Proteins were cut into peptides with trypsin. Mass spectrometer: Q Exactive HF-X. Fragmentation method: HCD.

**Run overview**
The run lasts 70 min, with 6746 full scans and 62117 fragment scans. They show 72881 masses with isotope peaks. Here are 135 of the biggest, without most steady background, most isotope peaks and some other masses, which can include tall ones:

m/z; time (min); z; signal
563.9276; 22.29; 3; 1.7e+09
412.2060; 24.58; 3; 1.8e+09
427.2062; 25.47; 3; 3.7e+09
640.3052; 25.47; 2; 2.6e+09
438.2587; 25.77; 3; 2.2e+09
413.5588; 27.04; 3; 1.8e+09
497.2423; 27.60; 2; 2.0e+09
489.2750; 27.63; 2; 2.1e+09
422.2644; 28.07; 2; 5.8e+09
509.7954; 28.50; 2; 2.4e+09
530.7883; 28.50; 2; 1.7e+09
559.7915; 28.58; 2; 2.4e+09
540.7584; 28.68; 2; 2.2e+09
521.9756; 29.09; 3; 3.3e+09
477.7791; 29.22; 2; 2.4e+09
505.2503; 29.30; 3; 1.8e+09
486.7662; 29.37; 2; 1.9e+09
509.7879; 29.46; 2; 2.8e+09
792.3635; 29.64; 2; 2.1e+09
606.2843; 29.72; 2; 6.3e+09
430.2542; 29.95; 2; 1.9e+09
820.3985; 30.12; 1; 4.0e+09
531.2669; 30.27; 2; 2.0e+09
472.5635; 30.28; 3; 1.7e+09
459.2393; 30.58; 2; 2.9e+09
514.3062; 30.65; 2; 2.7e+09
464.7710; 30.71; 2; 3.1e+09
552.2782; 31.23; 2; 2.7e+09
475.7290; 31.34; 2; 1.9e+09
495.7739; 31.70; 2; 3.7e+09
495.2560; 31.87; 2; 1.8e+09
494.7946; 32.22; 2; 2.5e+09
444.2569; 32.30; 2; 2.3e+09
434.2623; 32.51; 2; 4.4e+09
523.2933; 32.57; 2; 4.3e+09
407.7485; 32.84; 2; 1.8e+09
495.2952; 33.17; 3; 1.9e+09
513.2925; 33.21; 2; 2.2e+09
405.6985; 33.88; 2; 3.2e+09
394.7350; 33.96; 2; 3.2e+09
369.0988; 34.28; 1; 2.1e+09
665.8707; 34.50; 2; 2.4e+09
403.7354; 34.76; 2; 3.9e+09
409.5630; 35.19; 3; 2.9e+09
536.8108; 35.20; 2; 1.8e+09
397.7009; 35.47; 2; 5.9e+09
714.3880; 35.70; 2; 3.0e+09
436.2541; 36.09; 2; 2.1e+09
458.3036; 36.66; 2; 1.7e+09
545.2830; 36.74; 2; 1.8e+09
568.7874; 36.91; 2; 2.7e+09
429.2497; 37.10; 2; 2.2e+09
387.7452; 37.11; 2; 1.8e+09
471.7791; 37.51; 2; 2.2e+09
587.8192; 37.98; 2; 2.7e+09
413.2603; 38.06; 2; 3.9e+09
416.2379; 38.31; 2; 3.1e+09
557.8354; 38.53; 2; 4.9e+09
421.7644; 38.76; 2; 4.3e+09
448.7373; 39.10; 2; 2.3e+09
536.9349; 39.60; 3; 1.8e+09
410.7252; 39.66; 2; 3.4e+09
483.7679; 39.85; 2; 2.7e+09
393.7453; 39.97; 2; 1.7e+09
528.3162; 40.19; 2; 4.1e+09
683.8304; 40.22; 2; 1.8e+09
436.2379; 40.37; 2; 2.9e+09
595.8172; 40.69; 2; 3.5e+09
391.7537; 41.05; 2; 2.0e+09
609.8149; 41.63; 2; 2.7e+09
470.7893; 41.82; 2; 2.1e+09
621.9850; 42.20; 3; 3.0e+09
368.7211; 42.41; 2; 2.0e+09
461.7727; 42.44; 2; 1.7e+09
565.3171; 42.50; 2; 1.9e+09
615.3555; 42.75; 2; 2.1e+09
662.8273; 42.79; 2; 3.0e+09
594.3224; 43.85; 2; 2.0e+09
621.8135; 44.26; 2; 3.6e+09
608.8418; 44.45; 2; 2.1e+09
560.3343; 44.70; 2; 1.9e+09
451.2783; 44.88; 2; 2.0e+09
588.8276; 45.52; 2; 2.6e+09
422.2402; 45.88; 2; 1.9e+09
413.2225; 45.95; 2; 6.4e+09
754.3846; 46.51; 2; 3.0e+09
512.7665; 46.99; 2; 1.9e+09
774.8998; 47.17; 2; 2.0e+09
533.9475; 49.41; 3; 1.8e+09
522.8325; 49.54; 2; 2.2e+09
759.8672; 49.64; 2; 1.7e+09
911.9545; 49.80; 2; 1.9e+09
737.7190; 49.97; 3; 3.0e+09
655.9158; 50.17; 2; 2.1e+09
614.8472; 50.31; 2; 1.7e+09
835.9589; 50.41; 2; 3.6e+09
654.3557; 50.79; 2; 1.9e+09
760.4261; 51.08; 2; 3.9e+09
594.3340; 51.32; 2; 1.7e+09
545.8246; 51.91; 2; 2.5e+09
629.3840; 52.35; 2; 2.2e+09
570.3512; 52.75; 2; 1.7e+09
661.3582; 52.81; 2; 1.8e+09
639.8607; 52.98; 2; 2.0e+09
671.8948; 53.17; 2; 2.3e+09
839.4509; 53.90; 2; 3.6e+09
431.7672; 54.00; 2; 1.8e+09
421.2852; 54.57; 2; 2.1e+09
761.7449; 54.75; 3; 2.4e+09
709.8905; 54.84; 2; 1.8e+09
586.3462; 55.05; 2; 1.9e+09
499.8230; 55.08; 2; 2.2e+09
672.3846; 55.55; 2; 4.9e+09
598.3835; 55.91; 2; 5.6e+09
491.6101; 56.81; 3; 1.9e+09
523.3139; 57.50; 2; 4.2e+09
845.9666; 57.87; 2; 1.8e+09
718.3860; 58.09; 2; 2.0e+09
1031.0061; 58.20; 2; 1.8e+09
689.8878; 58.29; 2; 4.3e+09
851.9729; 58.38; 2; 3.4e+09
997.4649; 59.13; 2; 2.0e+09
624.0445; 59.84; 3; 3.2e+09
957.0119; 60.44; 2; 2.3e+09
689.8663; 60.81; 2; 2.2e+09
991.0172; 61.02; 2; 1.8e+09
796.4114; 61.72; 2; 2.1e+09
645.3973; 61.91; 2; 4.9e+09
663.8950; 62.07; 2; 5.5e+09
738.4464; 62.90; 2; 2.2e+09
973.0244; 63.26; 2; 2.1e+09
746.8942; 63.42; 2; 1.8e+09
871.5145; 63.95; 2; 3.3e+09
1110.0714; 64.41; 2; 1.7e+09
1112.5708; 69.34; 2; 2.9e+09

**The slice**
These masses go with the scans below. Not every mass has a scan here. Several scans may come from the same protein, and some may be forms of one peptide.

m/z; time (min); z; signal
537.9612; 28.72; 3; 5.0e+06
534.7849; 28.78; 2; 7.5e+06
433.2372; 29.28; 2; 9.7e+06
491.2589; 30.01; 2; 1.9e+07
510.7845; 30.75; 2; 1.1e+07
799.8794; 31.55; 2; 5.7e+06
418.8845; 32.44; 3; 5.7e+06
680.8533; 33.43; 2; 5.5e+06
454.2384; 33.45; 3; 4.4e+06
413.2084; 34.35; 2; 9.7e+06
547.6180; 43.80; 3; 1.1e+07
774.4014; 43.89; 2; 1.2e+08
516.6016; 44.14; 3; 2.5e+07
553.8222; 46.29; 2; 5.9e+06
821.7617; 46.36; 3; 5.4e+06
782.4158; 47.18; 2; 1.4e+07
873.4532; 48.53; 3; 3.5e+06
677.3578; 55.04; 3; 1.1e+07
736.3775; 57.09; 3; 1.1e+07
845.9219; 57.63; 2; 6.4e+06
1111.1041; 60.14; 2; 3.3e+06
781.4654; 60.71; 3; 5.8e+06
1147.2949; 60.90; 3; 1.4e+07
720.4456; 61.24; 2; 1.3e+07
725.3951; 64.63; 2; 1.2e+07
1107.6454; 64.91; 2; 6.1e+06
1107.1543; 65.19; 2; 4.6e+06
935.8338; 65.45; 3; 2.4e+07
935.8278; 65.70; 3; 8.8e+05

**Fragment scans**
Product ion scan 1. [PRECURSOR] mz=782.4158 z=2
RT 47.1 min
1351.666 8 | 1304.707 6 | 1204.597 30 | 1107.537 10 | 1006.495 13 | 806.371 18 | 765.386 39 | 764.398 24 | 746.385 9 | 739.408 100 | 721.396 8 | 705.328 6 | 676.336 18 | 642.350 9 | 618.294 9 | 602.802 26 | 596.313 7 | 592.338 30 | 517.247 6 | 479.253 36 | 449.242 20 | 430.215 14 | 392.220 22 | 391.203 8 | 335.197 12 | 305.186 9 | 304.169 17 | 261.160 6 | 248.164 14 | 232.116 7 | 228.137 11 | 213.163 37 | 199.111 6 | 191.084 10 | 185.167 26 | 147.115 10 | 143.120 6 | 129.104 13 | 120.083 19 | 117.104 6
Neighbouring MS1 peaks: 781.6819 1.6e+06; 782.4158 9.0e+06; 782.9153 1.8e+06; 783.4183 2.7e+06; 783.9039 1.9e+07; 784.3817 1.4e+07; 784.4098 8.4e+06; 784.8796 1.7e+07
Best match: VIFPTSITSDNQNK
Estimated confidence: 99%
Other candidates: n/a
Annotated peaks:
imm(F) 120.083
y1-H2O+ 129.104
y1+ 147.115
a2+ 185.167
b2+ 213.163
y2+ 261.160
y11++ 602.802
y5+ 618.294
y12++ 676.336
y6+ 705.328
y7+ 806.371
y9+ 1006.495
y10+ 1107.537
y11+ 1204.597
y12+ 1351.666

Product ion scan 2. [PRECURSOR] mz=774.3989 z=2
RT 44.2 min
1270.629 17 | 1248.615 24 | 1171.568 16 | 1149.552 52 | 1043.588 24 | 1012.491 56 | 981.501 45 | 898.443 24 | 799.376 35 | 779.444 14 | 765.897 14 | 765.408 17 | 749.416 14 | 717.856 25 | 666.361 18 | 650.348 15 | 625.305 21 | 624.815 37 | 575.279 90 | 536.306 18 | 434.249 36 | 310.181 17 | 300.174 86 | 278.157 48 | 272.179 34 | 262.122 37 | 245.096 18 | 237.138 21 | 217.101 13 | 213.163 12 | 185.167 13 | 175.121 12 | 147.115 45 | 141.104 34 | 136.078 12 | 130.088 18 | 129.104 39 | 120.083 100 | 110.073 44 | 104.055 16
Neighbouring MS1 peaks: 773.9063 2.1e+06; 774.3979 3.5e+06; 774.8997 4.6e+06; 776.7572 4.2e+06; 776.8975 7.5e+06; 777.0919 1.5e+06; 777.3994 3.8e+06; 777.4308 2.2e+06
Best match: IWVHNVSYDGVMK
Estimated confidence: 99%
Other candidates: n/a
Annotated peaks:
imm(M) 104.055
imm(H) 110.073
y1-H2O+ 129.104
y1-NH3+ 130.088
imm(Y) 136.078
y1+ 147.115
int(VH) 237.138
a2+ 272.179
y2+ 278.157
b2+ 300.174
y4+ 434.249
b4+ 536.306
y10++ 575.279
y11++ 624.815
b5+ 650.348
y12++ 717.856
b6+ 749.416
y7+ 799.376
y8+ 898.443
b8-H2O+ 981.501
y9+ 1012.491
y10+ 1149.552
b10+ 1171.568
y11+ 1248.615
b11+ 1270.629

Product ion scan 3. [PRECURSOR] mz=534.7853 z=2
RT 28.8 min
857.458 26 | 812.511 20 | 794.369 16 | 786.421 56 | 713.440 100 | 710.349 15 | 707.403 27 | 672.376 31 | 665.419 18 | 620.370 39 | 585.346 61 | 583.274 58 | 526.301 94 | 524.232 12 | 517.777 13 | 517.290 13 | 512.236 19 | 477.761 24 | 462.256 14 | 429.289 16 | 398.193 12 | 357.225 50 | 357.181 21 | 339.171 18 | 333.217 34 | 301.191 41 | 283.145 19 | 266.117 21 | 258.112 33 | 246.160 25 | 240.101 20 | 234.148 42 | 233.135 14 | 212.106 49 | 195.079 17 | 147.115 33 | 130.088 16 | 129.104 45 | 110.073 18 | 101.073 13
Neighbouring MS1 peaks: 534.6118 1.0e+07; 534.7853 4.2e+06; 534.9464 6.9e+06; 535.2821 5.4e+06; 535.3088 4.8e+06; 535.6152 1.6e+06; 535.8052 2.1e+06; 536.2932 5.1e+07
Best match: NPANSPIEAR
Estimated confidence: 99%
Other candidates: n/a
Annotated peaks:
b2-NH3+ 195.079
b2+ 212.106
y2+ 246.160
b3-NH3+ 266.117
b3+ 283.145
y9++ 477.761
y5+ 585.346
y6+ 672.376
y7+ 786.421
y8+ 857.458
Apparently also in the isolation window: M(ox)IHNAPNTSSSIVSK [z=3] - y1+ 147.115, y2+ 234.148, y3+ 333.217, b3+ 398.193, b4+ 512.236, b5+ 583.274, y6+ 620.370, y7+ 707.403, b7+ 794.369

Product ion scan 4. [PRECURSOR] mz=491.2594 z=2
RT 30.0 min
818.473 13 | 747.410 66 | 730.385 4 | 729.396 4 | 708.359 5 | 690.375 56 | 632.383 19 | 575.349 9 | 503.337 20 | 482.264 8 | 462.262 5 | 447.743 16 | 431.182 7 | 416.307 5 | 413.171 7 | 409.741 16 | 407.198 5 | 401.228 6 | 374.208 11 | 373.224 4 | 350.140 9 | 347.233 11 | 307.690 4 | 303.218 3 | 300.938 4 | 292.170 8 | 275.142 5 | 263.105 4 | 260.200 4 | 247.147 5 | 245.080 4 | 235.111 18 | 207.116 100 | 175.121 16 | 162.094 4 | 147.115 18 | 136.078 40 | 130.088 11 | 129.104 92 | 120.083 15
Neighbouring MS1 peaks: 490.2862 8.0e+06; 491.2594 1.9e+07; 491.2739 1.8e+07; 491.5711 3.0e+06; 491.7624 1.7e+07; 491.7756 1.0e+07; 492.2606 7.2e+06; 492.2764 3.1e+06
Best match: SFDESLKR
Estimated confidence: 99%
Other candidates: n/a
Annotated peaks:
imm(F) 120.083
y1+ 175.121
a2+ 207.116
b2+ 235.111
int(DE) 245.080
int(FD) 263.105
y2+ 303.218
y5-H2O++ 307.690
b3+ 350.140
y6++ 374.208
y3+ 416.307
y7++ 447.743
y4+ 503.337
y5+ 632.383
y6-H2O+ 729.396
y6-NH3+ 730.385
y6+ 747.410
Apparently also in the isolation window: YKDLDSIK [z=2] - y1+ 147.115, y2+ 260.200, b2+ 292.170, y3+ 347.233, b3+ 407.198, y4+ 462.262, y5+ 575.349, y6+ 690.375, y7+ 818.473

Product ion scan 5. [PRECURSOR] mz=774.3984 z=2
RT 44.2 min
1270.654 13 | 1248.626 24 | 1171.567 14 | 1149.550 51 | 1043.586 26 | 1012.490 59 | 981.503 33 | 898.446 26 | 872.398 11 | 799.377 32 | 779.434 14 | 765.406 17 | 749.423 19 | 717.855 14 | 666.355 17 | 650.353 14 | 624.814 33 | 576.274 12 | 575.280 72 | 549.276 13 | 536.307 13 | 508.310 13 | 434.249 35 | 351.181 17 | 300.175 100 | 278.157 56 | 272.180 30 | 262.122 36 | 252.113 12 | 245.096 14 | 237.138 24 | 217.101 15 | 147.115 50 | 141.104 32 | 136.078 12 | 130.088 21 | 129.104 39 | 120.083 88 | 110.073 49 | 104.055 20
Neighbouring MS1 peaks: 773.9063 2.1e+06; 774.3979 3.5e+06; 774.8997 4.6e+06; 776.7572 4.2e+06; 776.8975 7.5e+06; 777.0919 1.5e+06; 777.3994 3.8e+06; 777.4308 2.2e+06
The same precursor as scan 2 and at about the same time. The peaks in common include scan 2's y7+, y8+, y9+, y10+, y10++, y11+, y11++ and y12++.
Best match: IWVHNVSYDGVMK
Estimated confidence: 99%
Other candidates: n/a
Annotated peaks:
imm(M) 104.055
imm(H) 110.073
y1-H2O+ 129.104
y1-NH3+ 130.088
imm(Y) 136.078
y1+ 147.115
int(VH) 237.138
int(HN) 252.113
a2+ 272.180
y2+ 278.157
b2+ 300.175
int(VHN) 351.181
y4+ 434.249
a4+ 508.310
b4+ 536.307
y5+ 549.276
y10++ 575.280
y11++ 624.814
b5+ 650.353
y12++ 717.855
b6+ 749.423
y7+ 799.377
y8+ 898.446
b8-H2O+ 981.503
y9+ 1012.490
y10+ 1149.550
b10+ 1171.567
y11+ 1248.626

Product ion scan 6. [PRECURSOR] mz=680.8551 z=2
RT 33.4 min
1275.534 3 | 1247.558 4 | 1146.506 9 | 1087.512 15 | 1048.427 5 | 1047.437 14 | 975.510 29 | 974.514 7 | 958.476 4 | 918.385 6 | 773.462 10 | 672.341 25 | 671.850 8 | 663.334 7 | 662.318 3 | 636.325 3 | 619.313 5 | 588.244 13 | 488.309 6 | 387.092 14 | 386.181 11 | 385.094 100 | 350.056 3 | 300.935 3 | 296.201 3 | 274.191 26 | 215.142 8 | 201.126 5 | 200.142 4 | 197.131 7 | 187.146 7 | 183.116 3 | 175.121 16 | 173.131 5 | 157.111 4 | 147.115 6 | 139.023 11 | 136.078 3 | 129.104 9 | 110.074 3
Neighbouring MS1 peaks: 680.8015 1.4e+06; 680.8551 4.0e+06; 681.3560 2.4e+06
Best match: RNDSDISAVEVR
Estimated confidence: 90%
Other candidates: n/a
Annotated peaks:
y1-H2O+ 157.111
y1+ 175.121
y2+ 274.191
b3+ 386.181
b5+ 588.244
prec-H2O++ 671.850
prec-NH3++ 672.341
y7+ 773.462
b9+ 958.476
y9+ 975.510
b10+ 1087.512

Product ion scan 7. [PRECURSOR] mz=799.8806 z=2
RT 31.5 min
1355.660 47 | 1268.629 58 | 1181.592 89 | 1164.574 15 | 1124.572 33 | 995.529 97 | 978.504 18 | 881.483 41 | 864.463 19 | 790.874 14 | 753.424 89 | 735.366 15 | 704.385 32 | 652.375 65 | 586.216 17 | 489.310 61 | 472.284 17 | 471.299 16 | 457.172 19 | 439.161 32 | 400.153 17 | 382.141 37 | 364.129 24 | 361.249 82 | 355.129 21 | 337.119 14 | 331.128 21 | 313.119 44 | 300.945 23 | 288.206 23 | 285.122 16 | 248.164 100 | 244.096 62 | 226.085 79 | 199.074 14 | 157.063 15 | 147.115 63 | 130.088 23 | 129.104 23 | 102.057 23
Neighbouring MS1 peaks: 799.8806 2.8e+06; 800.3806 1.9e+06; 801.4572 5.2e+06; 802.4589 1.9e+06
Best match: ENSSGENQTYQLTK
Estimated confidence: 99%
Other candidates: n/a
Annotated peaks:
a1+ 102.057
y1-H2O+ 129.104
y1-NH3+ 130.088
y1+ 147.115
b2-H2O+ 226.085
b2+ 244.096
y2+ 248.164
b3-H2O+ 313.119
b3+ 331.128
y3+ 361.249
b4-H2O+ 400.153
b5-H2O+ 457.172
y4-H2O+ 471.299
y4-NH3+ 472.284
y4+ 489.310
b6-H2O+ 586.216
y5+ 652.375
y6+ 753.424
prec-H2O++ 790.874
y7-NH3+ 864.463
y7+ 881.483
y8-NH3+ 978.504
y8+ 995.529
y9+ 1124.572
y10-NH3+ 1164.574
y10+ 1181.592
y11+ 1268.629
y12+ 1355.660

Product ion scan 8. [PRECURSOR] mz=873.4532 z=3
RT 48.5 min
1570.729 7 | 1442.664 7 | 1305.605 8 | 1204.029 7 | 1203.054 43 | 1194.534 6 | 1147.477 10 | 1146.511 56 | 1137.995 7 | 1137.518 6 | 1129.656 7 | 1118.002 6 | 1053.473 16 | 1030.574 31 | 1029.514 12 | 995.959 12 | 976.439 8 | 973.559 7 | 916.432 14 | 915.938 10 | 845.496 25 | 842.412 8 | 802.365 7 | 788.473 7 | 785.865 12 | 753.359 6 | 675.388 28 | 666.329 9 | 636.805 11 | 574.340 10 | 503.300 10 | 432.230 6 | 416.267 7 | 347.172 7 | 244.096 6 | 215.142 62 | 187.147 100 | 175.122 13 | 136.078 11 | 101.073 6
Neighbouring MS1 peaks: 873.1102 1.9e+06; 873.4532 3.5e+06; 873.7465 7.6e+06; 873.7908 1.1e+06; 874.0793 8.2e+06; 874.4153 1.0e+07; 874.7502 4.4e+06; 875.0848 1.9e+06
Best match: HIDTAQSYLNESEVGQGITASGIAR at M+1
Estimated confidence: 90%
Other candidates: n/a
Annotated peaks:
imm(Q) 101.073
imm(Y) 136.078
y1+ 175.122
y4+ 416.267
y5+ 503.300
y6+ 574.340
b11++ 636.805
b6+ 666.329
y7+ 675.388
b7+ 753.359
b14-NH3++ 785.865
y8+ 788.473
y9+ 845.496
b8+ 916.432
y10+ 973.559
b9+ 1029.514
y11+ 1030.574
y12+ 1129.656
b14-NH3+ 1570.729

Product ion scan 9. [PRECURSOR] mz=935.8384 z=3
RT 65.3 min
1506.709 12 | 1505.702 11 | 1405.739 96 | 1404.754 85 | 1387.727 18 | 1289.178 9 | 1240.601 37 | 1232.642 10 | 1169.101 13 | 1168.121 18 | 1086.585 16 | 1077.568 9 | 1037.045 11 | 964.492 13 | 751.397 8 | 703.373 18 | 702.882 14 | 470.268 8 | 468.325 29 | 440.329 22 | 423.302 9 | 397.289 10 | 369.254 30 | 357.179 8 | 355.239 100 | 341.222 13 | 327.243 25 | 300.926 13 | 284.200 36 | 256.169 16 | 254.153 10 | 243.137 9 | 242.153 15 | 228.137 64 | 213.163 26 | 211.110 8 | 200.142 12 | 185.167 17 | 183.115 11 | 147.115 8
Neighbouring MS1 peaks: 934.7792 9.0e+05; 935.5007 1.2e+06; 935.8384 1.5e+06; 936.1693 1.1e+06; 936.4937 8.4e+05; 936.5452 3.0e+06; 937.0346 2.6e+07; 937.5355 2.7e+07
Best match: LNLEYVDLLLIHQPYNDVYGAWR at M+1
Estimated confidence: 90%
Other candidates: n/a
Annotated peaks:
a2+ 200.142
b2-NH3+ 211.110
b2+ 228.137
b3+ 341.222
b4+ 470.268
y6+ 751.397
y17++ 1037.045
y18-H2O++ 1077.568
y18++ 1086.585
y19++ 1168.121
y20++ 1232.642
y10+ 1240.601
y21++ 1289.178
y12+ 1505.702
y12+ iso1 1506.709

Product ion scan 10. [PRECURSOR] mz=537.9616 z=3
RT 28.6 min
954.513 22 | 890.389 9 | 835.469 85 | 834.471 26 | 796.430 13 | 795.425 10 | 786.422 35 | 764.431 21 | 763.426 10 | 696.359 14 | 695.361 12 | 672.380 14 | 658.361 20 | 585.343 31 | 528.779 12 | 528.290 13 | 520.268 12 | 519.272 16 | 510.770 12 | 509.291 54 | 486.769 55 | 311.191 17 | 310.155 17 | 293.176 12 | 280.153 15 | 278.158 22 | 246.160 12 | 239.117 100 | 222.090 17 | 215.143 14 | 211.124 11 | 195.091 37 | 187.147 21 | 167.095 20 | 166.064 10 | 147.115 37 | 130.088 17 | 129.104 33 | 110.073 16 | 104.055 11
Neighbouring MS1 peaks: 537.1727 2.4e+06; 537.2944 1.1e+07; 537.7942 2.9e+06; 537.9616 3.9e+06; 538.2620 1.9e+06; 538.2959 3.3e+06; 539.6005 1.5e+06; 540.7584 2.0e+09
Relative to scan 3, the neutral mass is about 543.31 Da heavier. Recurring here: scan 3's y2+, y5+, y6+ and y7+.
Best match: LTSNKNPANSPIEAR
Estimated confidence: 90%
Other candidates: n/a
Annotated peaks:
a2+ 187.147
b2+ 215.143
y2+ 246.160
y5++ 293.176
y5+ 585.343
b6+ 658.361
y6+ 672.380
y7+ 786.422
y9+ 954.513

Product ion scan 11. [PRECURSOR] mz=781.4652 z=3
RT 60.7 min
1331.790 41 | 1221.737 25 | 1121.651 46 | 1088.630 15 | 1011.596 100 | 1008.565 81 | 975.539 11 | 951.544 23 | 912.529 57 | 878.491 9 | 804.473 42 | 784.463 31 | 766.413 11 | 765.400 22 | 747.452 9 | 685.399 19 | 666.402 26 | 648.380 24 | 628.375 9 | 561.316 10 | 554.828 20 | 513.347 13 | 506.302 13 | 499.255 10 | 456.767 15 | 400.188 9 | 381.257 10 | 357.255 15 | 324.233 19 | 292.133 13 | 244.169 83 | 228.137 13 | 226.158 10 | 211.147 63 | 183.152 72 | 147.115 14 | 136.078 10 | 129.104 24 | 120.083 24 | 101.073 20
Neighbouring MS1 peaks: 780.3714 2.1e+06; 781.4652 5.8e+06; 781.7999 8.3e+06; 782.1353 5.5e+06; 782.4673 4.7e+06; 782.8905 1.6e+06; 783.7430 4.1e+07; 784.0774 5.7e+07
Best match: KVTLAN(deam)GVQVPIIGFGVYQIPK
Estimated confidence: 98%
Other candidates: n/a
Annotated peaks:
imm(Q) 101.073
imm(F) 120.083
y1-H2O+ 129.104
imm(Y) 136.078
y1+ 147.115
b2-NH3+ 211.147
y2-H2O+ 226.158
int(VQ) 228.137
y2+ 244.169
int(YQ) 292.133
int(PII) 324.233
y3+ 357.255
int(PIIG) 381.257
int(N(deam)GVQ) 400.188
b9++ 456.767
b10++ 506.302
b5+ 513.347
b11++ 554.828
b6+ 628.375
y5+ 648.380
y12++ 666.402
b7+ 685.399
y6+ 747.452
b8+ 784.463
y7+ 804.473
b9+ 912.529
y8+ 951.544
y9+ 1008.565
b10+ 1011.596
y10+ 1121.651
b12+ 1221.737
y12+ 1331.790

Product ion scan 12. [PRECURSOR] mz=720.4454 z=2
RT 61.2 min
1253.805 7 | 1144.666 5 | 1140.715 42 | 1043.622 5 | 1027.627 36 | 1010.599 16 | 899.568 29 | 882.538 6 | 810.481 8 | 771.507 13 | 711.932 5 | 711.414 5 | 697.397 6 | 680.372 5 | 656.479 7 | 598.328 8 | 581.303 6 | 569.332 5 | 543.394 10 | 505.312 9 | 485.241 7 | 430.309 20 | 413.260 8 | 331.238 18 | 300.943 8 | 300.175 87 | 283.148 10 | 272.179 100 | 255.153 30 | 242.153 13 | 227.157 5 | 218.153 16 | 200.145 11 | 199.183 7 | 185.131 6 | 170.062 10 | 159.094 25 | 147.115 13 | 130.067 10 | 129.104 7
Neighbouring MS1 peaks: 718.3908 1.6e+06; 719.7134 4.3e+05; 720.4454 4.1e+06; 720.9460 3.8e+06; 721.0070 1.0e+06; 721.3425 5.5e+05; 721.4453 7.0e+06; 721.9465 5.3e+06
Best match: WLIQQDIIVLAK
Estimated confidence: 99%
Other candidates: n/a
Annotated peaks:
y1-H2O+ 129.104
y1+ 147.115
imm(W) 159.094
int(LA) 185.131
y2+ 218.153
int(IQ) 242.153
a2+ 272.179
b2+ 300.175
y3+ 331.238
b3+ 413.260
y4+ 430.309
int(IQQD) 485.241
y9-H2O++ 505.312
y5+ 543.394
y6+ 656.479
prec-NH3++ 711.932
y7+ 771.507
y8-NH3+ 882.538
y8+ 899.568
y9-NH3+ 1010.599
y9+ 1027.627
y10+ 1140.715
y11+ 1253.805

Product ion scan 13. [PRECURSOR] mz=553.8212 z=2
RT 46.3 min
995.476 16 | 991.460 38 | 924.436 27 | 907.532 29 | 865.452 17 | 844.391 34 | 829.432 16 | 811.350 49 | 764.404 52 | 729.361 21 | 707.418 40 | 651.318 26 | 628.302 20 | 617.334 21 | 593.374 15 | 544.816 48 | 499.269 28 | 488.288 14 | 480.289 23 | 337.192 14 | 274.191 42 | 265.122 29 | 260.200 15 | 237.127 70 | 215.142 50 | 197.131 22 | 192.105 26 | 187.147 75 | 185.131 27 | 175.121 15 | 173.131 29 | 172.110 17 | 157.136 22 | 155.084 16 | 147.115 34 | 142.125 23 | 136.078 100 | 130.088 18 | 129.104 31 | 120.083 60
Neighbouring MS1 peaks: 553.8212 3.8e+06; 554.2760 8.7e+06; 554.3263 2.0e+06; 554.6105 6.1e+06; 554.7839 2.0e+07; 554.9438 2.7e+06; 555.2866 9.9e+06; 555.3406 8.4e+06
Best match: QASINLGYIK
Estimated confidence: 99%
Other candidates: n/a
Annotated peaks:
y1-H2O+ 129.104
y1-NH3+ 130.088
imm(Y) 136.078
y1+ 147.115
a2+ 172.110
y2+ 260.200
y4+ 480.289
prec-H2O++ 544.816
y5+ 593.374
y6+ 707.418
b8-H2O+ 829.432
y8+ 907.532
Apparently also in the isolation window: IAIC(cam)FEEAR [z=2] - y1+ 175.121, b2+ 185.131, y5+ 651.318, y6+ 811.350, y7+ 924.436, y8+ 995.476

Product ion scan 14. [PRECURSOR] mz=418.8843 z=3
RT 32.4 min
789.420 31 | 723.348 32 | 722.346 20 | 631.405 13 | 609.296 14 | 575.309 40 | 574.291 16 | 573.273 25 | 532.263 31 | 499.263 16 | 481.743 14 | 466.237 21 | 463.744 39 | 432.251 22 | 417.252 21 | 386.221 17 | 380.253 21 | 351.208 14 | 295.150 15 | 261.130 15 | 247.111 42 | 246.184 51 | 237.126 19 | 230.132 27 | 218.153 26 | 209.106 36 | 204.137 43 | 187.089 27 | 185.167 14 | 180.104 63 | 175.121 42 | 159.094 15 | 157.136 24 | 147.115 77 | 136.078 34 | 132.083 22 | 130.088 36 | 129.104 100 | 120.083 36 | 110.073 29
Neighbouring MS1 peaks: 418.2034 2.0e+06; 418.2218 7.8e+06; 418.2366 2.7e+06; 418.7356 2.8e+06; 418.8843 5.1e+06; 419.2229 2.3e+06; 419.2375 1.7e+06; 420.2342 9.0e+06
Best match: AWAHGSLN(deam)GNVK
Estimated confidence: 95%
Other candidates: n/a
Annotated peaks:
imm(H) 110.073
y1-H2O+ 129.104
y1-NH3+ 130.088
y1+ 147.115
imm(W) 159.094
a2+ 230.132
y2+ 246.184
y4+ 417.252
y9++ 463.744
y10++ 499.263
y8+ 789.420

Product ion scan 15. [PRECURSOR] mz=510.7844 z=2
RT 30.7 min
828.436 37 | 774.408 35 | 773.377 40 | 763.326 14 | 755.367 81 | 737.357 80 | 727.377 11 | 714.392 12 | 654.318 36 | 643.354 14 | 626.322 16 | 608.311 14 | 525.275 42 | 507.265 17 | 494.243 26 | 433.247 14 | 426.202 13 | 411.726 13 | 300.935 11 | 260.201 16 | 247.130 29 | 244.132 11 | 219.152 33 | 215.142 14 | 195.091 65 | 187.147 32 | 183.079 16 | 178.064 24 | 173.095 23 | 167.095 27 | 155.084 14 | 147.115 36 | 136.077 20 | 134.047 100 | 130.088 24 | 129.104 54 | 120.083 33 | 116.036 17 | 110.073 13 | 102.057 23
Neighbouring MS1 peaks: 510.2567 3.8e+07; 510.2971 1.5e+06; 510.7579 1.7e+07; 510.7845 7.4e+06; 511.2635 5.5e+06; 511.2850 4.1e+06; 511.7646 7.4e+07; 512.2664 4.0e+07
Best match: VFNQVTNAK
Estimated confidence: 90%
Other candidates: n/a
Annotated peaks:
imm(F) 120.083
y1-NH3+ 130.088
y1+ 147.115
a2+ 219.152
y4+ 433.247
y7+ 774.408

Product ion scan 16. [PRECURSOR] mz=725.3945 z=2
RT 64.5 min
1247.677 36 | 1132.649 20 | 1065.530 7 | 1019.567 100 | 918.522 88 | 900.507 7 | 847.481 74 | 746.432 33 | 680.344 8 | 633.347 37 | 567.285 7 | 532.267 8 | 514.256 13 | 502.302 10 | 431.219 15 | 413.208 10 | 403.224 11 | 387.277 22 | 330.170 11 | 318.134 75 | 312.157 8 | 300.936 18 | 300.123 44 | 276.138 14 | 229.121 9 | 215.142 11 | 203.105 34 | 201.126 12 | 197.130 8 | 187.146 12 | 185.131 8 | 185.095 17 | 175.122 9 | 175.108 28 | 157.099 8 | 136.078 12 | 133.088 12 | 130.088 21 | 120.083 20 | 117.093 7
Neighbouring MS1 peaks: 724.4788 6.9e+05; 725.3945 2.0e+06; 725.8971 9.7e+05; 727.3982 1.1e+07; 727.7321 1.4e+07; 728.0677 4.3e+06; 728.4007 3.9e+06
Best match: TTDLTATIMDLVR
Estimated confidence: 99%
Other candidates: n/a
Annotated peaks:
a2+ 175.108
y1+ 175.122
b2-H2O+ 185.095
int(LT-CO) 187.146
int(LT-H2O) 197.130
int(DL-CO) 201.126
b2+ 203.105
int(LT) 215.142
int(DL) 229.121
b3-H2O+ 300.123
int(TDL-H2O) 312.157
b3+ 318.134
int(TDL) 330.170
y3+ 387.277
a4+ 403.224
b4-H2O+ 413.208
b4+ 431.219
y4+ 502.302
b5-H2O+ 514.256
b5+ 532.267
y5+ 633.347
y6+ 746.432
y7+ 847.481
y8-H2O+ 900.507
y8+ 918.522
y9+ 1019.567
y10+ 1132.649
y11+ 1247.677

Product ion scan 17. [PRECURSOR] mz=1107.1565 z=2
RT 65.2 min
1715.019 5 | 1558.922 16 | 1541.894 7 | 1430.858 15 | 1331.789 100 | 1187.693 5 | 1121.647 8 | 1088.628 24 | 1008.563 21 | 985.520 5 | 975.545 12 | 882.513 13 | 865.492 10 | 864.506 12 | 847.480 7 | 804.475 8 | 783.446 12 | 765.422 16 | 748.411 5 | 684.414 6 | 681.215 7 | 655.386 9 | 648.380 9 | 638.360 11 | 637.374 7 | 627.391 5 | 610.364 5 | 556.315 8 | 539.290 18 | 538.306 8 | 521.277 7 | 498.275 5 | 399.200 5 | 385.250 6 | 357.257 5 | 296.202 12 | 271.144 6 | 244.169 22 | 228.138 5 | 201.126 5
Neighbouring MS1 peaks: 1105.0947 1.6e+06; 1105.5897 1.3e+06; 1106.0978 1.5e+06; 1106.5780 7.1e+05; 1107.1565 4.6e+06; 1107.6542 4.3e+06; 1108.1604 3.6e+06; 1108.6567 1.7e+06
Against scan 11, the neutral mass is about 129.08 Da lighter. Shared peaks include scan 11's y2+, y3+, y5+, y7+, y9+, y10+ and y12+. Shifted by that mass: that scan's b7+ to 556.315 (b6+ here), b8+ to 655.386 (b7+ here), b9+ to 783.446 (b8+ here), b10+ to 882.513 (b9+ here).
Best match: VTLANGVQVPIIGFGVYQIPK
Estimated confidence: 99%
Other candidates: n/a
Annotated peaks:
b2+ 201.126
int(VQ) 228.138
y2+ 244.169
int(NGV) 271.144
b3-H2O+ 296.202
y3+ 357.257
b4+ 385.250
b6-H2O+ 538.306
b6-NH3+ 539.290
b6+ 556.315
a7+ 627.391
b7-H2O+ 637.374
b7-NH3+ 638.360
y5+ 648.380
b7+ 655.386
b8+ 783.446
y7+ 804.475
b9-H2O+ 864.506
b9-NH3+ 865.492
b9+ 882.513
y9+ 1008.563
y10+ 1121.647
y12+ 1331.789
y13+ 1430.858
y14-NH3+ 1541.894
y14+ 1558.922
y16+ 1715.019

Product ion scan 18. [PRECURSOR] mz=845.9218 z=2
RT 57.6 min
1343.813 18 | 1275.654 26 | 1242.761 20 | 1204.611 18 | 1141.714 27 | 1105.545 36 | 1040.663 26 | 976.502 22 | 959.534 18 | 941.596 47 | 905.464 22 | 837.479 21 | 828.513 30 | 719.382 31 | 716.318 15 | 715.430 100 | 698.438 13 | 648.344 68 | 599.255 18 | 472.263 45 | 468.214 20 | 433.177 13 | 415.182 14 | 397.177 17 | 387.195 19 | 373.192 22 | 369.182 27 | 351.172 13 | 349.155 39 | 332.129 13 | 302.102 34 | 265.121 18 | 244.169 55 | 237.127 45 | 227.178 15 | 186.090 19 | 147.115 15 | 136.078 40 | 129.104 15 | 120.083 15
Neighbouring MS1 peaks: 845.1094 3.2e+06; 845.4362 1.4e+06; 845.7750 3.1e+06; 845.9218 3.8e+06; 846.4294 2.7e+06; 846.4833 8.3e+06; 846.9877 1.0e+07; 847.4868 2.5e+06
Best match: EDGIAVEAWAPFAEGK at M+1
Estimated confidence: 99%
Other candidates: n/a
Annotated peaks:
imm(F) 120.083
y1-H2O+ 129.104
y1+ 147.115
b3+ 302.102
y4-NH3+ 387.195
b4-H2O+ 397.177
b5-H2O+ 468.214
y6+ 648.344
y7+ 719.382
y8+ 905.464
y9+ 976.502
y10+ 1105.545
y11+ 1204.611
y12+ 1275.654

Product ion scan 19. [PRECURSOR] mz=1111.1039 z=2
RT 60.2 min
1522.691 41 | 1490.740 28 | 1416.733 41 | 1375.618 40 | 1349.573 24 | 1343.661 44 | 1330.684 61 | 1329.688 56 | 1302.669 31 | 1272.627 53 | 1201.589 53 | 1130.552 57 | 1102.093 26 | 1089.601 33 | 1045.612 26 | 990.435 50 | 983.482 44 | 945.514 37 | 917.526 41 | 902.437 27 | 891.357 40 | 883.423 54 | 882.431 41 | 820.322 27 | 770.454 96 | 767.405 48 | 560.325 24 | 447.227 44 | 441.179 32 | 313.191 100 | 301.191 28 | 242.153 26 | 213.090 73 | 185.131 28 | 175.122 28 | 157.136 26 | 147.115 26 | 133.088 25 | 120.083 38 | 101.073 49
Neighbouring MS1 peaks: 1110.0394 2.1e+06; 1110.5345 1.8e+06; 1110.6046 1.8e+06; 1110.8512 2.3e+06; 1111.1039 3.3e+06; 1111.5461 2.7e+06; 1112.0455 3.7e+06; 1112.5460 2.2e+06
Best match: YLQTWLIEEVGNGQEVTLK at M+1
Estimated confidence: 45%
Other candidates: n/a
Annotated peaks:
y1+ 147.115
y9+ 945.514
y12+ 1302.669

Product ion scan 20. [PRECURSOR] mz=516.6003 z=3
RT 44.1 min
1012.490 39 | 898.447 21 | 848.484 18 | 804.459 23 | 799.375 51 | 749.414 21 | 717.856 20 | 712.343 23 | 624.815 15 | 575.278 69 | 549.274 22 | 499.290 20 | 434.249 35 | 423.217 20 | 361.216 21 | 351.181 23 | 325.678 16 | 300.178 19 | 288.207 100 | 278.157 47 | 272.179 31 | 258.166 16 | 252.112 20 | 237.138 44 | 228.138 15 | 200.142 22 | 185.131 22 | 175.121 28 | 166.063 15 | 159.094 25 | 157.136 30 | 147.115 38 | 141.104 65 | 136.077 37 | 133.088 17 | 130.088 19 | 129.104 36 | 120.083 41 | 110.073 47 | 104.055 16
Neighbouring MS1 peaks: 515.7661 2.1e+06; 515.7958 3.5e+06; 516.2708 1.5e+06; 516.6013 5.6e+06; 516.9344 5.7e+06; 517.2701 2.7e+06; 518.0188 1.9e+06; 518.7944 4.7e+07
Same neutral mass as scan 5, in a different charge state and at about the same time. Recurring here: that scan's y4+, y5+, y7+, y8+, y9+, y10++, y11++ and y12++.
Best match: IWVHNVSYDGVMK
Estimated confidence: 99%
Other candidates: n/a
Annotated peaks:
imm(M) 104.055
imm(H) 110.073
y1-H2O+ 129.104
y1-NH3+ 130.088
imm(Y) 136.077
y1+ 147.115
imm(W) 159.094
int(VH) 237.138
int(HN) 252.112
a2+ 272.179
y2+ 278.157
b2+ 300.178
b5++ 325.678
int(VHN) 351.181
int(WVH) 423.217
y4+ 434.249
y5+ 549.274
y10++ 575.278
y11++ 624.815
y6+ 712.343
y12++ 717.856
b6+ 749.414
y7+ 799.375
y8+ 898.447
y9+ 1012.490

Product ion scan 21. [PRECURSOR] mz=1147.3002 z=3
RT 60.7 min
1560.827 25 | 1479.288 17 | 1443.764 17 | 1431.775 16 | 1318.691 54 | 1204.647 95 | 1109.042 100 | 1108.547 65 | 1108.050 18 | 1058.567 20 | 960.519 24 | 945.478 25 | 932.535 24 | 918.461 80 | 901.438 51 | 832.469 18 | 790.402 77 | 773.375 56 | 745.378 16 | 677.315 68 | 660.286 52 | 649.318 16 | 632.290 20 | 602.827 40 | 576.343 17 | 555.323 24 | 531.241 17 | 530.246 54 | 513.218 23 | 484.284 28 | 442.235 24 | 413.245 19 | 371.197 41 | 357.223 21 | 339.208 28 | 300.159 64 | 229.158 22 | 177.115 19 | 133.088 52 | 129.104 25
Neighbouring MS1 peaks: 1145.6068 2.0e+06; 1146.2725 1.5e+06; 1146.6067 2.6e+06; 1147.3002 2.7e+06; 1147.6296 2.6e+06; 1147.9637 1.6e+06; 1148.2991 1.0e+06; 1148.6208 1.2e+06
Best match: AIDLAAFNEIKPQINQIEINPFQQQTNTIK
Estimated confidence: 90%
Other candidates: n/a
Annotated peaks:
y1-H2O+ 129.104
b3+ 300.159
int(PQI) 339.208
int(QIE) 371.197
b4+ 413.245
b5+ 484.284
b6+ 555.323
y5+ 576.343
y10++ 602.827
y7+ 832.469
b9+ 945.478
y8+ 960.519
b10+ 1058.567
y10+ 1204.647
y11+ 1318.691
y12+ 1431.775
y13+ 1560.827

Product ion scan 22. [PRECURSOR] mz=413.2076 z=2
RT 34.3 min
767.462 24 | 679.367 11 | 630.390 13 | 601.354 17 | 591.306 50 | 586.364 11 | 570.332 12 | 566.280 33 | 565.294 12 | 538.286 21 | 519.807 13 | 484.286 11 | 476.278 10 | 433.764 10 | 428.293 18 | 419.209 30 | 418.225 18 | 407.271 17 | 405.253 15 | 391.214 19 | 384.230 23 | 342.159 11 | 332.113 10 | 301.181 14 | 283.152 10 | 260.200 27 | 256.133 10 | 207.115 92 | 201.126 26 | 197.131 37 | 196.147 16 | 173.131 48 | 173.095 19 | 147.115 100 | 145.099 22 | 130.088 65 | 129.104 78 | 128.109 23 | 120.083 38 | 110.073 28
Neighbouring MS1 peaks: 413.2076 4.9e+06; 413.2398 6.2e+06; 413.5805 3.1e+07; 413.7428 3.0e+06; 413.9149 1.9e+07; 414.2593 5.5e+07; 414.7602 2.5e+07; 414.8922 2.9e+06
Relative to scan 4, the neutral mass is about 156.10 Da lighter. Shifted by that mass: that scan's y2+ to 147.115 (y1+ here), y3+ to 260.200 (y2+ here), y5+ to 476.278 (y4+ here), y6+ to 591.306 (y5+ here).
Best match: SFDESLK
Estimated confidence: 95%
Other candidates: n/a
Annotated peaks:
imm(F) 120.083
y1-H2O+ 129.104
y1-NH3+ 130.088
y1+ 147.115
a2+ 207.115
y2+ 260.200
y4+ 476.278
y5+ 591.306

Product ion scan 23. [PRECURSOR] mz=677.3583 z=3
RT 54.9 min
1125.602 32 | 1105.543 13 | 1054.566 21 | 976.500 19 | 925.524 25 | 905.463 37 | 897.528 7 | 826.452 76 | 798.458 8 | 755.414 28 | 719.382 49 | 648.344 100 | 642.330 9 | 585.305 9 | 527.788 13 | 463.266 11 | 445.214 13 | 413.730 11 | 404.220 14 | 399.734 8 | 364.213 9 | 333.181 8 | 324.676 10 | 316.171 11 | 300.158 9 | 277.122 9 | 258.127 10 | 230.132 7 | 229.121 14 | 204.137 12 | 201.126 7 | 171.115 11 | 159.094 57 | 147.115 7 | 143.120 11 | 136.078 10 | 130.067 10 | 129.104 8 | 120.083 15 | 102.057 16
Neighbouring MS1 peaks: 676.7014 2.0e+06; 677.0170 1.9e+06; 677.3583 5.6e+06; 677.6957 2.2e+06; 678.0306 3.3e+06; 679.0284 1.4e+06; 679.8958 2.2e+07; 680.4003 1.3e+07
Best match: ALREDGIAVEAWAPFAEGK
Estimated confidence: 99%
Other candidates: n/a
Annotated peaks:
imm(E) 102.057
imm(F) 120.083
y1-H2O+ 129.104
int(GI-CO) 143.120
y1+ 147.115
imm(W) 159.094
int(GI) 171.115
int(VE-CO) 201.126
y2+ 204.137
int(VE) 229.121
int(AW-CO) 230.132
int(AW) 258.127
int(AVE) 300.158
int(APF) 316.171
y6++ 324.676
y3+ 333.181
y4+ 404.220
b8++ 413.730
int(PFAE) 445.214
b9++ 463.266
b10++ 527.788
b5+ 585.305
b6+ 642.330
y6+ 648.344
y7+ 719.382
b7+ 755.414
a8+ 798.458
b8+ 826.452
a9+ 897.528
y8+ 905.463
b9+ 925.524
y9+ 976.500
b10+ 1054.566
y10+ 1105.543
b11+ 1125.602

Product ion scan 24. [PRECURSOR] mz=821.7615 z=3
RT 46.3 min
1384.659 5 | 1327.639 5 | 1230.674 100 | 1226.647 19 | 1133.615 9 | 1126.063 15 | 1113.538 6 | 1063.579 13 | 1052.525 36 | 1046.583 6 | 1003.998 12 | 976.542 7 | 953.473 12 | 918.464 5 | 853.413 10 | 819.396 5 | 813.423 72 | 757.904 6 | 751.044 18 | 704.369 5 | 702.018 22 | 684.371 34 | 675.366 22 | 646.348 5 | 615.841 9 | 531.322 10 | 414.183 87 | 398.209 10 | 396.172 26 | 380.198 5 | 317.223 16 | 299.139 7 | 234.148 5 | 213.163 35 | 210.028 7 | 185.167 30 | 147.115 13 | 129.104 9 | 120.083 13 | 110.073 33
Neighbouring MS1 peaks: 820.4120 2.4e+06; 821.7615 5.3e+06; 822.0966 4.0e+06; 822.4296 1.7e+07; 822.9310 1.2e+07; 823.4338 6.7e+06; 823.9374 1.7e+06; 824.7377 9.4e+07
Against scan 1, the neutral mass is about 899.45 Da heavier. The peaks in common include that scan's b2+ and y1+. Shifted by that mass, divided by the ion's charge: scan 1's y11++ to 1052.525 (y19++ here), y12++ to 1126.063 (y20++ here).
Best match: VIFPTSITSDNQNKVDSNQLDK
Estimated confidence: 90%
Other candidates: n/a
Annotated peaks:
imm(F) 120.083
y1-H2O+ 129.104
y1+ 147.115
a2+ 185.167
b2+ 213.163
y19+++ 702.018
y6+ 704.369
y20+++ 751.044
y7+ 819.396
y15++ 853.413
y8+ 918.464
y17++ 953.473
y18++ 1003.998
y19++ 1052.525
y20++ 1126.063
Apparently also in the isolation window: EFHPSSTVIDVDGIK [z=2] - y3+ 317.223, b3+ 414.183, y5+ 531.322, y6+ 646.348, y10+ 1046.583, b10+ 1113.538, y11+ 1133.615, y12+ 1230.674, b12+ 1327.639, b13+ 1384.659

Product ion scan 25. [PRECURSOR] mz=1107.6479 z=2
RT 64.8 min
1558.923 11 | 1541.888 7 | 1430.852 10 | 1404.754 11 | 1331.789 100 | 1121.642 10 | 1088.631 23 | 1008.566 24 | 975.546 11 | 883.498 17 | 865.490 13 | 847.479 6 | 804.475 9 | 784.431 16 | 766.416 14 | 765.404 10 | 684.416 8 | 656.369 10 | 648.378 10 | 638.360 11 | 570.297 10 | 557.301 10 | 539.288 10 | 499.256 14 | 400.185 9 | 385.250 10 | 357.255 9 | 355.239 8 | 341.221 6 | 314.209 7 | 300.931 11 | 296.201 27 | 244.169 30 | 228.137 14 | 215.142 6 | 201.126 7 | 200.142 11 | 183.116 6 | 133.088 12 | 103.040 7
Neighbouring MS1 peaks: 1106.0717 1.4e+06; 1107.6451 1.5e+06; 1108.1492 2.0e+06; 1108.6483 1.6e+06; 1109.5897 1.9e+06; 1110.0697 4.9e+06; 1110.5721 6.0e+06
Relative to scan 17, the neutral mass is about 0.98 Da heavier. The peaks in common include that scan's y3+, y5+, y7+, y9+, y10+, y12+, y13+ and y14+. Shifted by that mass: that scan's b6+ to 557.301, b7+ to 656.369, b8+ to 784.431, b9+ to 883.498.
Best match: VTLAN(deam)GVQVPIIGFGVYQIPK
Estimated confidence: 95%
Other candidates: n/a
Annotated peaks:
b2-H2O+ 183.116
int(VQ-CO) 200.142
b2+ 201.126
int(TL) 215.142
int(VQ) 228.137
y2+ 244.169
b3-H2O+ 296.201
b3+ 314.209
y3+ 357.255
b4+ 385.250
int(N(deam)GVQ) 400.185
b6-H2O+ 539.288
b6+ 557.301
b7-H2O+ 638.360
y5+ 648.378
b7+ 656.369
b8-H2O+ 766.416
b8+ 784.431
y7+ 804.475
b9-H2O+ 865.490
b9+ 883.498
y9+ 1008.566
y10+ 1121.642
y12+ 1331.789
y13+ 1430.852
y14-NH3+ 1541.888
y14+ 1558.923

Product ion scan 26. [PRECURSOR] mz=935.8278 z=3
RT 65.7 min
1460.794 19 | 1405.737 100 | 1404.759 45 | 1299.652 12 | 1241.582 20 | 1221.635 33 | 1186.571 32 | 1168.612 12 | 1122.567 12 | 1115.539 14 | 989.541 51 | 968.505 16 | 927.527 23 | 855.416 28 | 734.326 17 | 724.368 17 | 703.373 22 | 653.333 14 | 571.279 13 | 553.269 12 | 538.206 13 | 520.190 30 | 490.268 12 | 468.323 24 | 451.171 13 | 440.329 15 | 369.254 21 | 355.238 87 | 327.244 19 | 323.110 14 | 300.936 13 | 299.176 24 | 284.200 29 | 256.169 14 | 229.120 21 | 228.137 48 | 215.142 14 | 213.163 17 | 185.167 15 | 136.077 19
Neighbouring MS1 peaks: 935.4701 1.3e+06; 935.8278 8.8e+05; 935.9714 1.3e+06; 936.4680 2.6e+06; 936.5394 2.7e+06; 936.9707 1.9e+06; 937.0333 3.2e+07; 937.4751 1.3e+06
Best match: not identified

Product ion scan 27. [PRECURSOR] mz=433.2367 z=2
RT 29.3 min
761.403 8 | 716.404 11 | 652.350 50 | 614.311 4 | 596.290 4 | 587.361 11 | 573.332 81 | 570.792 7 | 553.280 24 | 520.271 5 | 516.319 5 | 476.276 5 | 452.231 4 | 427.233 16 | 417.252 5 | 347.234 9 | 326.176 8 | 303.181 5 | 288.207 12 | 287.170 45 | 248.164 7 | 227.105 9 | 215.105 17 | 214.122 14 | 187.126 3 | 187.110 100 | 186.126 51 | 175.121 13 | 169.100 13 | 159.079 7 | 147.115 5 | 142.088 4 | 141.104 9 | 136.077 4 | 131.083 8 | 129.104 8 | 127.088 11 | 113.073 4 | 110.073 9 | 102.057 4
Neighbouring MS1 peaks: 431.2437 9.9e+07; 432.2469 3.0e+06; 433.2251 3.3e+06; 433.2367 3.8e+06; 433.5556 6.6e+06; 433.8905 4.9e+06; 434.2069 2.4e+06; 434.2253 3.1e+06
Best match: NVVTNYR
Estimated confidence: 99%
Other candidates: n/a
Annotated peaks:
imm(Y) 136.077
y1+ 175.121
a2+ 186.126
b2+ 214.122
y3+ 452.231
y4+ 553.280
y5+ 652.350

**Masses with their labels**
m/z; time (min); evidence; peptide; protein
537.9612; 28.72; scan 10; LTSNKNPANSPIEAR; DUF2207 domain-containing protein (A0A7Z8CX30)
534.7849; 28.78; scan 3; NPANSPIEAR; DUF2207 domain-containing protein (A0A7Z8CX30)
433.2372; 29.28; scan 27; NVVTNYR; DUF2207 domain-containing protein (A0A7Z8CX30)
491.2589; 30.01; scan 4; SFDESLKR; Aldo/keto reductase (A0A5F0MG25)
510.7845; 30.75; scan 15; VFNQVTNAK; DUF2207 domain-containing protein (A0A7Z8CX30)
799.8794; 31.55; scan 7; ENSSGENQTYQLTK; DUF2207 domain-containing protein (A0A7Z8CX30)
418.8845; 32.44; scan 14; AWAHGSLN(deam)GNVK; DUF2207 domain-containing protein (A0A7Z8CX30)
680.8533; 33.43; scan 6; RNDSDISAVEVR; DUF2207 domain-containing protein (A0A7Z8CX30)
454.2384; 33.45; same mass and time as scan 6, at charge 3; RNDSDISAVEVR; DUF2207 domain-containing protein (A0A7Z8CX30)
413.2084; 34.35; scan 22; SFDESLK; Aldo/keto reductase (A0A5F0MG25)
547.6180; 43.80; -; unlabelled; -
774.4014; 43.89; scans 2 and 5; IWVHNVSYDGVMK; Aldo/keto reductase (A0A5F0MG25)
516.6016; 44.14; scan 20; IWVHNVSYDGVMK; Aldo/keto reductase (A0A5F0MG25)
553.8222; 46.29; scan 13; QASINLGYIK; DUF2207 domain-containing protein (A0A7Z8CX30)
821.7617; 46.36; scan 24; VIFPTSITSDNQNKVDSNQLDK; DUF2207 domain-containing protein (A0A7Z8CX30)
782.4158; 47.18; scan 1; VIFPTSITSDNQNK; DUF2207 domain-containing protein (A0A7Z8CX30)
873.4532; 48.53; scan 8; HIDTAQSYLNESEVGQGITASGIAR at M+1; Aldo/keto reductase (A0A5F0MG25)
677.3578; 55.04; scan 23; ALREDGIAVEAWAPFAEGK; Aldo/keto reductase (A0A5F0MG25)
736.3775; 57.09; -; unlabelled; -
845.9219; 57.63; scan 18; EDGIAVEAWAPFAEGK at M+1; Aldo/keto reductase (A0A5F0MG25)
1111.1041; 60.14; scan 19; YLQTWLIEEVGNGQEVTLK at M+1 (only a guess); DUF2207 domain-containing protein (A0A7Z8CX30), if the peptide is right
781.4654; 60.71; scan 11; KVTLAN(deam)GVQVPIIGFGVYQIPK; Aldo/keto reductase (A0A5F0MG25)
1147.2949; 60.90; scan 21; AIDLAAFNEIKPQINQIEINPFQQQTNTIK; Aldo/keto reductase (A0A5F0MG25)
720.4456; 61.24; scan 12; WLIQQDIIVLAK; Aldo/keto reductase (A0A5F0MG25)
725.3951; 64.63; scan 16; TTDLTATIMDLVR; DUF2207 domain-containing protein (A0A7Z8CX30)
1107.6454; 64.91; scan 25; VTLAN(deam)GVQVPIIGFGVYQIPK; Aldo/keto reductase (A0A5F0MG25)
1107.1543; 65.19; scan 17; VTLANGVQVPIIGFGVYQIPK; Aldo/keto reductase (A0A5F0MG25)
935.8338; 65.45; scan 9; LNLEYVDLLLIHQPYNDVYGAWR at M+1; Aldo/keto reductase (A0A5F0MG25)
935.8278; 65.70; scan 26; unlabelled; -

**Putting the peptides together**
- Scans 1, 3, 6, 7, 10, 13, 14, 15, 16, 24 and 27: 11 peptides of DUF2207 domain-containing protein (CKN69_09655, A0A7Z8CX30). These scans cover residues 72-83, 97-110, 119-127, 138-144, 182-193, 202-238, 319-331 and 423-432 of its 624 residues. Scan 19 may belong here too.
- Scans 2, 4, 5, 8, 9, 11, 12, 17, 18, 20, 21, 22, 23 and 25: 11 peptides of Aldo/keto reductase (CKN69_04545, A0A5F0MG25). These scans cover residues 3-24, 41-65, 74-117, 141-189 and 216-227 of its 283 residues.